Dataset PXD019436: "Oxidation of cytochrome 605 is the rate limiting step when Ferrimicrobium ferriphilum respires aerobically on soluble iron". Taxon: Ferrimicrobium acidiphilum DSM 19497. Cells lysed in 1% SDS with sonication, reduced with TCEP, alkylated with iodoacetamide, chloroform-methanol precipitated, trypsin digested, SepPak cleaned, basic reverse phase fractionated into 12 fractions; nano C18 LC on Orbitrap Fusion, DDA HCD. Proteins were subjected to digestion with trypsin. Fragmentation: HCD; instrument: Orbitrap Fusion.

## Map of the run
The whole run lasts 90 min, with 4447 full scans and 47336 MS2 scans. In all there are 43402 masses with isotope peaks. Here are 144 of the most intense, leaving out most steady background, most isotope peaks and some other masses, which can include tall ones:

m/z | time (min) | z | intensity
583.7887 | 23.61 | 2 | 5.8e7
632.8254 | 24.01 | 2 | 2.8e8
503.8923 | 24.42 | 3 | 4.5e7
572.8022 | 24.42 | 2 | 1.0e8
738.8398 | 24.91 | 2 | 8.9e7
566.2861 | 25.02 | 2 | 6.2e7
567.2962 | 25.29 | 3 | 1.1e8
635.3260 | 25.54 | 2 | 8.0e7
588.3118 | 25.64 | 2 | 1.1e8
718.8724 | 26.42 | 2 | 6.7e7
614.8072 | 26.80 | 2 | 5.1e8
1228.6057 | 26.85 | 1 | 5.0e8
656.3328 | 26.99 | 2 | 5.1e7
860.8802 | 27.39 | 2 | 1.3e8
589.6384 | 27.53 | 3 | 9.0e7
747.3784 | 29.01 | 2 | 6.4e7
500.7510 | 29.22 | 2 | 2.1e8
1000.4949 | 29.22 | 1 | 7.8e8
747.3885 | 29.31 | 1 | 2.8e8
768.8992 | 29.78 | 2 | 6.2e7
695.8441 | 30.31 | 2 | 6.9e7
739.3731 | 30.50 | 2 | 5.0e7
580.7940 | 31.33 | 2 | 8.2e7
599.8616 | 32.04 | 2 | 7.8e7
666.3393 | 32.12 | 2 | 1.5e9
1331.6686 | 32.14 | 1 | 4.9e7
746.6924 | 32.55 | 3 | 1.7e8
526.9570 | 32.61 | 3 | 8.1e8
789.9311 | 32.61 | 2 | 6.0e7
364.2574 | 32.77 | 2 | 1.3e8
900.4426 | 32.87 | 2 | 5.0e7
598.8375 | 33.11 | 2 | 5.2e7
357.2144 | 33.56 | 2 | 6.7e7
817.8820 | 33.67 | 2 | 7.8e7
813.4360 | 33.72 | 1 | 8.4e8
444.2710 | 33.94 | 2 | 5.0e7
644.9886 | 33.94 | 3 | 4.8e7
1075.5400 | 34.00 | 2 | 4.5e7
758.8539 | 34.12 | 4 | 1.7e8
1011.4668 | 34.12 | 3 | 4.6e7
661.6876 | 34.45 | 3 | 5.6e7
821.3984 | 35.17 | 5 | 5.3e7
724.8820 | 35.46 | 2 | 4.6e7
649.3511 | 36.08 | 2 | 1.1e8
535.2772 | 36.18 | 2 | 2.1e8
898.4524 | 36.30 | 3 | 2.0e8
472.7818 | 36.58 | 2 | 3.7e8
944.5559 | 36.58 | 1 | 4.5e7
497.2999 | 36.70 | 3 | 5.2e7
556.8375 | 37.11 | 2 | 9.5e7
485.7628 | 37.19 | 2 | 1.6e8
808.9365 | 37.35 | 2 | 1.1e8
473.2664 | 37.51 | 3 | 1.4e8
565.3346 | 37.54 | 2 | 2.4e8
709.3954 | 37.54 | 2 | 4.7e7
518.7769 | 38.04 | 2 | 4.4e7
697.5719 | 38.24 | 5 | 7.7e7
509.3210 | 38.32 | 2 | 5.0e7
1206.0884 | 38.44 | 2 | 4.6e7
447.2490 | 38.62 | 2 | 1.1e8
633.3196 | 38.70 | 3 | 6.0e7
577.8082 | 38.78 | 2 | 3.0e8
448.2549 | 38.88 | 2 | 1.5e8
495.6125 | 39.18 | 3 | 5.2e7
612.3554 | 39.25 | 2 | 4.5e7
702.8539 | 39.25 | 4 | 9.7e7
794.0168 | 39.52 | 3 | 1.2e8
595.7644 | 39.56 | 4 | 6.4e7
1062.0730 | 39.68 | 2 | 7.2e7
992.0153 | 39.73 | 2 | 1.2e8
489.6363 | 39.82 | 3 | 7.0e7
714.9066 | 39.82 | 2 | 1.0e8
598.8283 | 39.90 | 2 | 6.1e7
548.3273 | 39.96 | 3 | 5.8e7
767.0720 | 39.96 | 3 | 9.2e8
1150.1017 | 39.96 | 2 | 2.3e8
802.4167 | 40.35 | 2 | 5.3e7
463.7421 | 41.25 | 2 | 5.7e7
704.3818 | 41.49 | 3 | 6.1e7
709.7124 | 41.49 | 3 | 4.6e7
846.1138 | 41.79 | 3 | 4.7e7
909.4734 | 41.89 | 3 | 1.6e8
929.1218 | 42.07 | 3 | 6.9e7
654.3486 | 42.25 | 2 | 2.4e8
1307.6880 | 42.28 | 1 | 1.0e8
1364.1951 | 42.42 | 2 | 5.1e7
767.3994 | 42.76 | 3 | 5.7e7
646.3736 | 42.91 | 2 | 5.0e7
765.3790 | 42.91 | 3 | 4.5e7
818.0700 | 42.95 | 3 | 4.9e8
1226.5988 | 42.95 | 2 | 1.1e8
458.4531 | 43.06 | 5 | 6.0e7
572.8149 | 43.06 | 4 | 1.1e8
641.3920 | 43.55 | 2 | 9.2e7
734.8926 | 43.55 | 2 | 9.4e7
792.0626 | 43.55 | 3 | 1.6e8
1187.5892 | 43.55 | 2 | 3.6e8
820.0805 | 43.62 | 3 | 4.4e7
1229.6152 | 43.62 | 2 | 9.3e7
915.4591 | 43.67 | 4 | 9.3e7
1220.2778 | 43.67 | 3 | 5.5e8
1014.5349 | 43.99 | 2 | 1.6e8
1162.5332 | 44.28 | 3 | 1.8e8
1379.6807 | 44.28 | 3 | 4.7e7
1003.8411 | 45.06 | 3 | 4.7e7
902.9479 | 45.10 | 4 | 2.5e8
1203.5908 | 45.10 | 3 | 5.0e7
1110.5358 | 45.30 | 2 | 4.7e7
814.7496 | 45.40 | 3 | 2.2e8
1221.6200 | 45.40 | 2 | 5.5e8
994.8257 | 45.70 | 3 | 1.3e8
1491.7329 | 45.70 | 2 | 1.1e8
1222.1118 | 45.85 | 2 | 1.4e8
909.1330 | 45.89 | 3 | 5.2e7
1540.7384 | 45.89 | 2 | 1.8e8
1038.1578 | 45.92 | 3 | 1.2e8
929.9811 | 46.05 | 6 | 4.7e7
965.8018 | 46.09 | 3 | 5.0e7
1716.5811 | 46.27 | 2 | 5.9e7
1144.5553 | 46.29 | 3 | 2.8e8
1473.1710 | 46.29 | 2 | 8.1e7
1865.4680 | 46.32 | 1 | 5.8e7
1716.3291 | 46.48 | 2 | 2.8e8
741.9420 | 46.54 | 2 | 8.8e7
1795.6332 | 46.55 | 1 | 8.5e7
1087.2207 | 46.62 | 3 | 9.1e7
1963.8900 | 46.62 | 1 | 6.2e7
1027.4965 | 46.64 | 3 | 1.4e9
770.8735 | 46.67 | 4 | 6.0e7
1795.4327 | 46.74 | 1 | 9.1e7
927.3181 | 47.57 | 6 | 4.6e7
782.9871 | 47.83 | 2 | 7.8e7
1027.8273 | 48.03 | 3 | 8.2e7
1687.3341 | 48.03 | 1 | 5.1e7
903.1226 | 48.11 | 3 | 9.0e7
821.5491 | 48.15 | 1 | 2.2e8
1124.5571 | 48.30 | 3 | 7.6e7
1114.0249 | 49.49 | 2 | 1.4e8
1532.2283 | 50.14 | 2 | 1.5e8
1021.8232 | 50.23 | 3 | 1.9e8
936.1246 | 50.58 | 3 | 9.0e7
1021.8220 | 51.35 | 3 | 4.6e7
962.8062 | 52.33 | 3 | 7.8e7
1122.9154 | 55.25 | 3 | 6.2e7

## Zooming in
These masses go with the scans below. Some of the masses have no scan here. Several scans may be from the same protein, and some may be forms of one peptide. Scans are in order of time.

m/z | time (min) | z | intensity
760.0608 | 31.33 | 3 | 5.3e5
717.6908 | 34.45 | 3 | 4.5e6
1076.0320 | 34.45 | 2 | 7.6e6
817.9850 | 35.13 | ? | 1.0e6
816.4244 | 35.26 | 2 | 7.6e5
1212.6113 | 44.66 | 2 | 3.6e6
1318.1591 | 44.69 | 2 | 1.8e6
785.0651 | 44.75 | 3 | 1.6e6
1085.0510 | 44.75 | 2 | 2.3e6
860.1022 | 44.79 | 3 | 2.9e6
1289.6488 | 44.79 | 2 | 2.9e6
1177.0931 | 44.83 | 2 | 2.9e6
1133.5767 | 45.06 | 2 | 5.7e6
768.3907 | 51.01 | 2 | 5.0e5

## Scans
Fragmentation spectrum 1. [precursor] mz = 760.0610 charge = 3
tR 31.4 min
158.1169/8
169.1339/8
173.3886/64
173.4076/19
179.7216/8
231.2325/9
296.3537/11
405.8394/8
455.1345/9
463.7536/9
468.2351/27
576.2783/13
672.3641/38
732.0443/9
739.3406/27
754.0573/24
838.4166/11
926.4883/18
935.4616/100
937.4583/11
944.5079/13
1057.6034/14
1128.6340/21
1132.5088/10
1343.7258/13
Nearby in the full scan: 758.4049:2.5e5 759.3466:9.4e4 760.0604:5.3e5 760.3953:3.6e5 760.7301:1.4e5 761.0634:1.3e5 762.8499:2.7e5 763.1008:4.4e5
Peptide matches: {"KAELNTSLSLANTPVYSNNNK": "fairly confident, 90%"}
Source protein: Periplasmic oligopeptide-binding protein (oppA, A0A0D8FXN5)
Matched peaks: 463.7536 b(9)-H2O^2; 468.2351 y(8)^2; 576.2783 y(5); 672.3641 b(13)^2; 739.3406 y(6); 754.0573 prec-H2O^3; 838.4166 y(7); 926.4883 b(9)-H2O; 935.4616 y(8); 944.5079 b(9); 1057.6034 b(10); 1128.6340 b(11); 1343.7258 b(13)

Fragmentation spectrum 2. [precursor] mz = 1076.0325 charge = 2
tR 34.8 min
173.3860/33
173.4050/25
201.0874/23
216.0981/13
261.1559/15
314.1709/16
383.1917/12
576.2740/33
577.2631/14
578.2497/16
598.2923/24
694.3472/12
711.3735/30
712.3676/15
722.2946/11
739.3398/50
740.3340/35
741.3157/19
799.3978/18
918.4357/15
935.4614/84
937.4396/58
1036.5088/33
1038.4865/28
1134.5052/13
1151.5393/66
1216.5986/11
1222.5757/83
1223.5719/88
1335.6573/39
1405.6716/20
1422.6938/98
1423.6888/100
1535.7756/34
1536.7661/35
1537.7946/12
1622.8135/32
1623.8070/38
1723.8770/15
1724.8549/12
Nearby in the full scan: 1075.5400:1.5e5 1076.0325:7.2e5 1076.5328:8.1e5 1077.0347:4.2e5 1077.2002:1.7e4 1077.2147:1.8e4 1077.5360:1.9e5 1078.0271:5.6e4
Against scan 1, the neutral mass is about 127.11 Da lighter. The peaks in common include that scan's y(5), y(6) and y(8). Shifted by that mass: that scan's b(13) to 1216.5986 (b(12) here).
Peptide matches: {"AELNTSLSLAN(+0.98)TPVYSNNNK": "confident, 99%"}
Source protein: Periplasmic oligopeptide-binding protein (oppA, A0A0D8FXN5)
Matched peaks: 201.0874 b(2); 216.0981 internal NT; 261.1559 y(2); 314.1709 b(3); 576.2740 y(5); 598.2923 b(6)-H2O; 711.3735 b(7)-H2O; 739.3398 y(6); 918.4357 y(8)-NH3; 935.4614 y(8); 1036.5088 y(9); 1134.5052 y(10)-NH3; 1151.5393 y(10); 1216.5986 b(12); 1222.5757 y(11); 1223.5719 y(11)+i; 1335.6573 y(12); 1405.6716 y(13)-NH3; 1422.6938 y(13); 1423.6888 y(13)+i; 1535.7756 y(14); 1536.7661 y(14)+i; 1622.8135 y(15); 1623.8070 y(15)+i; 1723.8770 y(16)

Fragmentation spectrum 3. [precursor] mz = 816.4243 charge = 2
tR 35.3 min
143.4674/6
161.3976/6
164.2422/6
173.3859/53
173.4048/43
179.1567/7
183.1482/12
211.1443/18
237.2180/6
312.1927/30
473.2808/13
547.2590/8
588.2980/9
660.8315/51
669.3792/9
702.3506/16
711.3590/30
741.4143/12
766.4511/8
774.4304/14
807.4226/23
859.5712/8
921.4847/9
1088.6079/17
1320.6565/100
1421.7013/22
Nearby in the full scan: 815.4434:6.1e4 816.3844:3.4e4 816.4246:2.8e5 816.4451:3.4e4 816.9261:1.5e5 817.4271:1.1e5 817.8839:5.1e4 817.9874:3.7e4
Peptide matches: {"PLTPSTNFSVDNLAR": "fairly confident, 85%"}
Source protein: Periplasmic oligopeptide-binding protein (oppA, A0A0D8FXN5)
Matched peaks: 183.1482 a(2); 211.1443 b(2); 312.1927 b(3); 473.2808 y(4); 660.8315 y(12)^2; 702.3506 y(13)-H2O^2; 807.4226 prec-H2O^2; 921.4847 y(8); 1320.6565 y(12); 1421.7013 y(13)

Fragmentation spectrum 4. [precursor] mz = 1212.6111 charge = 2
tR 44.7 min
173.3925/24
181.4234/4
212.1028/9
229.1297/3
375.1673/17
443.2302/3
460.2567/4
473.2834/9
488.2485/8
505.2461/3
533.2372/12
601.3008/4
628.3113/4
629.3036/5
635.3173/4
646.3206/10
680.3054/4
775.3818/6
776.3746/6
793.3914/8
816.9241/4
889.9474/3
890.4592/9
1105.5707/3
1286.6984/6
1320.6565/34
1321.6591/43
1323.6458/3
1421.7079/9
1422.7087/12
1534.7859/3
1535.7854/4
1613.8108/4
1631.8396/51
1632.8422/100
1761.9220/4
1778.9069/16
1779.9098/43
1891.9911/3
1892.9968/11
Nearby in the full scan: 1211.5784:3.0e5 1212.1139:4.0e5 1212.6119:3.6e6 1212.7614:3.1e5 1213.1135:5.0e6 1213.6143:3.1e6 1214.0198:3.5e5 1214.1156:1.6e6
Compared with scan 3, the neutral mass is about 792.37 Da heavier. Shared peaks include that scan's y(4), y(12) and y(13).
Peptide matches: {"ASPNYIFPLTPSTNFSVDNLAR": "fairly confident, 90%"}
Source protein: Periplasmic oligopeptide-binding protein (oppA, A0A0D8FXN5)
Matched peaks: 229.1297 y(2)-NH3; 375.1673 internal PNY; 473.2834 y(4); 488.2485 internal PNYI; 533.2372 b(5); 628.3113 b(6)-H2O; 635.3173 internal PNYIF; 646.3206 b(6); 775.3818 b(7)-H2O; 793.3914 b(7); 1320.6565 y(12); 1321.6591 y(12)+i; 1421.7079 y(13); 1422.7087 y(13)+i; 1534.7859 y(14); 1535.7854 y(14)+i; 1631.8396 y(15); 1778.9069 y(16); 1891.9911 y(17)

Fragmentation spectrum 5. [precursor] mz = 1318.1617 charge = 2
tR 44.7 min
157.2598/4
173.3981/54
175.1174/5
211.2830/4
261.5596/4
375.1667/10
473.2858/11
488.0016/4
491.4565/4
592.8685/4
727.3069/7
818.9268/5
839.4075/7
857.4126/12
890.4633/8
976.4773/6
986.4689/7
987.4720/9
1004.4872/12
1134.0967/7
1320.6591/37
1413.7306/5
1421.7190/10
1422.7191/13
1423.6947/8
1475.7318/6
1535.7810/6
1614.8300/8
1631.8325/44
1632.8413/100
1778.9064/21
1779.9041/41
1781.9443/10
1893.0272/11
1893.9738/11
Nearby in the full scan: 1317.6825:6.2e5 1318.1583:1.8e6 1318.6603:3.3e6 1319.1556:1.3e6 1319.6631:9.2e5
Relative to scan 4, this peptide measures about 211.10 Da heavier. Shared peaks include that scan's y(4), y(12), y(13), y(15) and y(16). Shifted by that mass: scan 4's b(6) to 857.4126 (b(9) here), b(7) to 1004.4872 (b(10) here).
Peptide matches: {"GPGASPNYIFPLTPSTNFSVDNLAR": "fairly confident, 90%"}
Source protein: Periplasmic oligopeptide-binding protein (oppA, A0A0D8FXN5)
Matched peaks: 175.1174 y(1); 375.1667 internal PNY; 473.2858 y(4); 727.3069 b(8)-NH3; 839.4075 b(9)-H2O; 857.4126 b(9); 986.4689 b(10)-H2O; 987.4720 b(10)-NH3; 1004.4872 b(10); 1320.6591 y(12); 1421.7190 y(13); 1422.7191 y(13)+i; 1614.8300 y(15)-NH3; 1631.8325 y(15); 1778.9064 y(16); 1779.9041 y(16)+i

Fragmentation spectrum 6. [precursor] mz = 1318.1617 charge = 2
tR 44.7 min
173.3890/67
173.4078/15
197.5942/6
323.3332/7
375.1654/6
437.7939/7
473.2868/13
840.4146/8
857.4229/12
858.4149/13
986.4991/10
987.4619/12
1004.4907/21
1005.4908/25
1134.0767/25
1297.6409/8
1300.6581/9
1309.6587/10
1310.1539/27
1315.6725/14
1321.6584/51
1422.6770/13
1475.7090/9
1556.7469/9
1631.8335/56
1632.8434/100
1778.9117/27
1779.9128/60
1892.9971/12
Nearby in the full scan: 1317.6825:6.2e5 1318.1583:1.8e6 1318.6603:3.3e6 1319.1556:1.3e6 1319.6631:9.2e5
Same precursor as scan 5 and at about the same time. Recurring here: scan 5's b(9), b(10), y(4), y(15) and y(16).
Peptide matches: {"GPGASPNYIFPLTPSTNFSVDNLAR": "tentative, 60%"}
Source protein: Periplasmic oligopeptide-binding protein (oppA, A0A0D8FXN5), if the peptide is right
Matched peaks: 375.1654 internal PNY; 473.2868 y(4); 857.4229 b(9); 987.4619 b(10)-NH3; 1004.4907 b(10); 1005.4908 b(10)+i; 1309.6587 prec-NH3^2; 1310.1539 prec-NH3^2+i; 1315.6725 b(13); 1631.8335 y(15); 1632.8434 y(15)+i; 1778.9117 y(16)

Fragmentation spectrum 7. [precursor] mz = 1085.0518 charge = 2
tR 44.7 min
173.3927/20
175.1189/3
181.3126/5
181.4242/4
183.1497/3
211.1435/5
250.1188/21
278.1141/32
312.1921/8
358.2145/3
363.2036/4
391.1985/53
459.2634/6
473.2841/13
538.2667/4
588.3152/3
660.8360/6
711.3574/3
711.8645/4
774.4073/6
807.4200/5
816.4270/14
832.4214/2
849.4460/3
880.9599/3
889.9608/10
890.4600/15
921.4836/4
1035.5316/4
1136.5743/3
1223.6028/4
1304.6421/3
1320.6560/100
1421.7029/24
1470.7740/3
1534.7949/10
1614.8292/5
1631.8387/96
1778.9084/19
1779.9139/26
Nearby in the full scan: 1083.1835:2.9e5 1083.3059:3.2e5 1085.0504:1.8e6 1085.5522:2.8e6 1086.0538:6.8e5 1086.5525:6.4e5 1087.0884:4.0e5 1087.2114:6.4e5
Compared with scan 4, the neutral mass is about 255.12 Da lighter. The peaks in common include that scan's y(4), y(12), y(13), y(14), y(15) and y(16). Moved by the same mass: scan 4's b(5) to 278.1141 (b(2) here), b(6) to 391.1985 (b(3) here), b(7) to 538.2667 (b(4) here).
Peptide matches: {"NYIFPLTPSTNFSVDNLAR": "confident, 99%"}
Source protein: Periplasmic oligopeptide-binding protein (oppA, A0A0D8FXN5)
Matched peaks: 175.1189 y(1); 183.1497 internal PL-CO; 211.1435 internal PL; 250.1188 a(2); 278.1141 b(2); 312.1921 internal PLT; 358.2145 internal IFP; 363.2036 a(3); 391.1985 b(3); 459.2634 internal FPLT; 473.2841 y(4); 538.2667 b(4); 588.3152 y(5); 660.8360 y(12)^2; 711.3574 y(13)^2; 711.8645 y(13)^2+i; 774.4073 y(7); 807.4200 y(15)-H2O^2; 816.4270 y(15)^2; 832.4214 b(7)-NH3; 849.4460 b(7); 880.9599 y(16)-H2O^2; 889.9608 y(16)^2; 890.4600 y(16)^2+i; 921.4836 y(8); 1035.5316 y(9); 1136.5743 y(10); 1223.6028 y(11); 1320.6560 y(12); 1421.7029 y(13); 1534.7949 y(14); 1614.8292 y(15)-NH3; 1631.8387 y(15); 1778.9084 y(16); 1779.9139 y(16)+i

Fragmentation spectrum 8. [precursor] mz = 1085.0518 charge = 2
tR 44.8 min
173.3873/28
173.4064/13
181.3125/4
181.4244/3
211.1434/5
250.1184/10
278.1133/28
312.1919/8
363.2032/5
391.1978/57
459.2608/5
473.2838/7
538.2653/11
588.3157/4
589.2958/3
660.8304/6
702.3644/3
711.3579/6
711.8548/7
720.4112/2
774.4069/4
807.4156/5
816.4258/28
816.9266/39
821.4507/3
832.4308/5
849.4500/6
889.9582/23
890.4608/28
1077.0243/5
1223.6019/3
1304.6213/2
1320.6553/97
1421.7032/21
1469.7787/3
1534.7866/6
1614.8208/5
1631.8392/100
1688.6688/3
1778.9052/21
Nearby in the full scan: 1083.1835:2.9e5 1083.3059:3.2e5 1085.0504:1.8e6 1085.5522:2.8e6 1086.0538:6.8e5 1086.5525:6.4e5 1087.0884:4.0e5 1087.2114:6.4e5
Same precursor as scan 7 and at about the same time. Recurring here: that scan's y(12)^2, y(13), y(13)^2, y(14), y(15), y(15)^2, y(16) and y(16)^2.
Peptide matches: {"NYIFPLTPSTNFSVDNLAR": "confident, 99%"}
Source protein: Periplasmic oligopeptide-binding protein (oppA, A0A0D8FXN5)
Matched peaks: 211.1434 internal PL; 250.1184 a(2); 278.1133 b(2); 312.1919 internal PLT; 363.2032 a(3); 391.1978 b(3); 459.2608 internal FPLT; 473.2838 y(4); 538.2653 b(4); 588.3157 y(5); 660.8304 y(12)^2; 711.3579 y(13)^2; 711.8548 y(13)^2+i; 774.4069 y(7); 807.4156 y(15)-H2O^2; 816.4258 y(15)^2; 816.9266 y(15)^2+i; 821.4507 a(7); 832.4308 b(7)-NH3; 849.4500 b(7); 889.9582 y(16)^2; 890.4608 y(16)^2+i; 1223.6019 y(11); 1320.6553 y(12); 1421.7032 y(13); 1534.7866 y(14); 1614.8208 y(15)-NH3; 1631.8392 y(15); 1778.9052 y(16)

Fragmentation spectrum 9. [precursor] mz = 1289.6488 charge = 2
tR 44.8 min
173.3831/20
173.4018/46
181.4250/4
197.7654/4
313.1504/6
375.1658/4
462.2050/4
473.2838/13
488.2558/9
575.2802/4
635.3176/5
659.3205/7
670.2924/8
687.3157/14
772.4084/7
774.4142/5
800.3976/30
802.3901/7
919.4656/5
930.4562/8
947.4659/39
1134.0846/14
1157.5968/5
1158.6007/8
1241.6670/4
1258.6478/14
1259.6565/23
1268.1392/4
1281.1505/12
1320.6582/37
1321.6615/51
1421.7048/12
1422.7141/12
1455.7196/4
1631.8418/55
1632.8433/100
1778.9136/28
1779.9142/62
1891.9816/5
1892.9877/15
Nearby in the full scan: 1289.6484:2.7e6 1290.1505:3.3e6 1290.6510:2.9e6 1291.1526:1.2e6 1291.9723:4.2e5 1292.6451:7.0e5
Relative to scan 5, the neutral mass is about 57.03 Da lighter. Recurring here: that scan's y(4), y(12), y(13), y(15) and y(16). Shifted by that mass: scan 5's b(9) to 800.3976 (b(8) here), b(10) to 947.4659 (b(9) here).
Peptide matches: {"PGASPNYIFPLTPSTNFSVDNLAR": "fairly confident, 90%"}
Source protein: Periplasmic oligopeptide-binding protein (oppA, A0A0D8FXN5)
Matched peaks: 313.1504 b(4); 375.1658 internal PNY; 473.2838 y(4); 635.3176 internal PNYIF; 659.3205 a(7); 670.2924 b(7)-NH3; 687.3157 b(7); 774.4142 y(7); 800.3976 b(8); 919.4656 a(9); 947.4659 b(9); 1157.5968 b(11); 1258.6478 b(12); 1281.1505 prec-NH3^2; 1320.6582 y(12); 1321.6615 y(12)+i; 1421.7048 y(13); 1422.7141 y(13)+i; 1631.8418 y(15); 1632.8433 y(15)+i; 1778.9136 y(16); 1891.9816 y(17)

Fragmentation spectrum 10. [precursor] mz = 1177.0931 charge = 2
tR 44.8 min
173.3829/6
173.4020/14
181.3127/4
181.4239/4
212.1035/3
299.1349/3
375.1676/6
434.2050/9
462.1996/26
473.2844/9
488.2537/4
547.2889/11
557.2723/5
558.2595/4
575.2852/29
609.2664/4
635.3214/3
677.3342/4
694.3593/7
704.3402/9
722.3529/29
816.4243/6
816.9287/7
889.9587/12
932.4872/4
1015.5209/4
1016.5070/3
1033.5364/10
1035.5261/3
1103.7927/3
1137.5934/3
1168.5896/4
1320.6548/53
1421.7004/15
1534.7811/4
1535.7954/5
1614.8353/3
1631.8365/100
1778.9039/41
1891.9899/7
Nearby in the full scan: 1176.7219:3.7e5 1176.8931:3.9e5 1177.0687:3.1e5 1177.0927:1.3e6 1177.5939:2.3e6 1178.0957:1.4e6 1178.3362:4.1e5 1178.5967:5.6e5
Relative to scan 4, the neutral mass is about 71.04 Da lighter. The peaks in common include that scan's y(4), y(12), y(13), y(14), y(15), y(16) and y(17). Moved by the same mass: that scan's b(5) to 462.1996 (b(4) here), b(6) to 575.2852 (b(5) here), b(7) to 722.3529 (b(6) here).
Peptide matches: {"SPNYIFPLTPSTNFSVDNLAR": "fairly confident, 90%"}
Source protein: Periplasmic oligopeptide-binding protein (oppA, A0A0D8FXN5)
Matched peaks: 212.1035 internal PN; 299.1349 b(3); 375.1676 internal PNY; 434.2050 a(4); 462.1996 b(4); 473.2844 y(4); 488.2537 internal PNYI; 547.2889 a(5); 557.2723 b(5)-H2O; 558.2595 b(5)-NH3; 575.2852 b(5); 635.3214 internal PNYIF; 694.3593 a(6); 704.3402 b(6)-H2O; 722.3529 b(6); 816.4243 y(15)^2; 816.9287 y(15)^2+i; 889.9587 y(16)^2; 932.4872 b(8); 1015.5209 b(9)-H2O; 1016.5070 b(9)-NH3; 1033.5364 b(9); 1035.5261 y(9); 1168.5896 prec-NH3^2; 1320.6548 y(12); 1421.7004 y(13); 1534.7811 y(14); 1535.7954 y(14)+i; 1631.8365 y(15); 1778.9039 y(16); 1891.9899 y(17)

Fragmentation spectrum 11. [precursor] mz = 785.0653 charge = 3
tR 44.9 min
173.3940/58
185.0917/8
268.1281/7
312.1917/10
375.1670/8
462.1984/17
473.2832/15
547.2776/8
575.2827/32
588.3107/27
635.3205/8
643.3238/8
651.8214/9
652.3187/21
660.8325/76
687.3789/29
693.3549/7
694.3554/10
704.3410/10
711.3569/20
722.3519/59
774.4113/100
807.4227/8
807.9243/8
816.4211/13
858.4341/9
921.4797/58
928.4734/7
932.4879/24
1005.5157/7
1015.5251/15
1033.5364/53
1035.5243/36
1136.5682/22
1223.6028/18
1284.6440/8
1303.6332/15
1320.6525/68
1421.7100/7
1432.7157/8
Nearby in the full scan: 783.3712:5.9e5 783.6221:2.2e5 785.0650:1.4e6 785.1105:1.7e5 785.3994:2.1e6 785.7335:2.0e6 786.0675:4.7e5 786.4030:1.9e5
Same neutral mass as scan 10, at another charge and at about the same time. Recurring here: scan 10's b(6), b(8), b(9), y(4), y(9), y(12), y(13) and y(15)^2.
Peptide matches: {"SPNYIFPLTPSTNFSVDNLAR": "confident, 98%"}
Source protein: Periplasmic oligopeptide-binding protein (oppA, A0A0D8FXN5)
Matched peaks: 185.0917 b(2); 312.1917 internal PLT; 375.1670 internal PNY; 462.1984 b(4); 473.2832 y(4); 575.2827 b(5); 588.3107 y(5); 635.3205 internal PNYIF; 651.8214 y(12)-H2O^2; 652.3187 y(12)-NH3^2; 660.8325 y(12)^2; 687.3789 y(6); 694.3554 a(6); 704.3410 b(6)-H2O; 711.3569 y(13)^2; 722.3519 b(6); 774.4113 y(7); 807.4227 y(15)-H2O^2; 807.9243 y(15)-H2O^2+i; 816.4211 y(15)^2; 921.4797 y(8); 932.4879 b(8); 1015.5251 b(9)-H2O; 1033.5364 b(9); 1035.5243 y(9); 1136.5682 y(10); 1223.6028 y(11); 1303.6332 y(12)-NH3; 1320.6525 y(12); 1421.7100 y(13); 1432.7157 b(13)

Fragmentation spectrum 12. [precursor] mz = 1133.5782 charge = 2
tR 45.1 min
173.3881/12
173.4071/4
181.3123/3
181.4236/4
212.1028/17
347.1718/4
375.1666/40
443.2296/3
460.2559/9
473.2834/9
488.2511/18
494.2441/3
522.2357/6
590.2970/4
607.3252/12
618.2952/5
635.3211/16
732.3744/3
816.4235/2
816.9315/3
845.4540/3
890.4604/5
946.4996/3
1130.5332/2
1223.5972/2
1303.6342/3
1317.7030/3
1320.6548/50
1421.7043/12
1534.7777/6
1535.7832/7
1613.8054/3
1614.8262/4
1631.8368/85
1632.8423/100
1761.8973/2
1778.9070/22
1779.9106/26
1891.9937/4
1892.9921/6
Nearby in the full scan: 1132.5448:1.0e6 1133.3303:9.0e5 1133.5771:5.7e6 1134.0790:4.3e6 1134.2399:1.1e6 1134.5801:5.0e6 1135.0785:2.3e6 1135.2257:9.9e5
Against scan 10, this peptide measures about 87.03 Da lighter. Shared peaks include scan 10's y(4), y(12), y(13), y(14), y(15), y(15)^2, y(16) and y(17). Moved by the same mass: that scan's b(3) to 212.1028 (b(2) here), b(4) to 375.1666 (b(3) here), b(5) to 488.2511 (b(4) here), b(6) to 635.3211 (b(5) here), b(8) to 845.4540 (b(7) here).
Peptide matches: {"PNYIFPLTPSTNFSVDNLAR": "fairly confident, 90%"}
Source protein: Periplasmic oligopeptide-binding protein (oppA, A0A0D8FXN5)
Matched peaks: 212.1028 b(2); 347.1718 a(3); 375.1666 b(3); 460.2559 a(4); 473.2834 y(4); 488.2511 b(4); 607.3252 a(5); 618.2952 b(5)-NH3; 635.3211 b(5); 732.3744 b(6); 816.4235 y(15)^2; 816.9315 y(15)^2+i; 845.4540 b(7); 946.4996 b(8); 1223.5972 y(11); 1303.6342 y(12)-NH3; 1320.6548 y(12); 1421.7043 y(13); 1534.7777 y(14); 1535.7832 y(14)+i; 1614.8262 y(15)-NH3; 1631.8368 y(15); 1632.8423 y(15)+i; 1778.9070 y(16); 1779.9106 y(16)+i; 1891.9937 y(17); 1892.9921 y(17)+i

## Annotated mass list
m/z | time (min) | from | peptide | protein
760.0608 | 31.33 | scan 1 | KAELNTSLSLANTPVYSNNNK | oppA
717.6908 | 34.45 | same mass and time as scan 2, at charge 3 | AELNTSLSLAN(+0.98)TPVYSNNNK | oppA
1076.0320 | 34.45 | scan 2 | AELNTSLSLAN(+0.98)TPVYSNNNK | oppA
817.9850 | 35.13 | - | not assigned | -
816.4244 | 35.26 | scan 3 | PLTPSTNFSVDNLAR | oppA
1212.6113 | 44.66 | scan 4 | ASPNYIFPLTPSTNFSVDNLAR | oppA
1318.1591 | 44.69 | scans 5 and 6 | GPGASPNYIFPLTPSTNFSVDNLAR | oppA
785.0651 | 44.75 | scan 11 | SPNYIFPLTPSTNFSVDNLAR | oppA
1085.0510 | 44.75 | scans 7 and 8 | NYIFPLTPSTNFSVDNLAR | oppA
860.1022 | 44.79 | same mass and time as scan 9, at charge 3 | PGASPNYIFPLTPSTNFSVDNLAR | oppA
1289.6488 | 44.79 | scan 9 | PGASPNYIFPLTPSTNFSVDNLAR | oppA
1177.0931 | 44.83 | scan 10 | SPNYIFPLTPSTNFSVDNLAR | oppA
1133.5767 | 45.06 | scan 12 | PNYIFPLTPSTNFSVDNLAR | oppA
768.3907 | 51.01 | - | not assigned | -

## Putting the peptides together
- Scans 1, 2, 3, 4, 5, 7, 8, 9, 10, 11 and 12: 9 peptides of Periplasmic oligopeptide-binding protein (oppA, A0A0D8FXN5). These scans cover residues 64-88 and 105-125 of its 626 residues. Scan 6 may belong here too.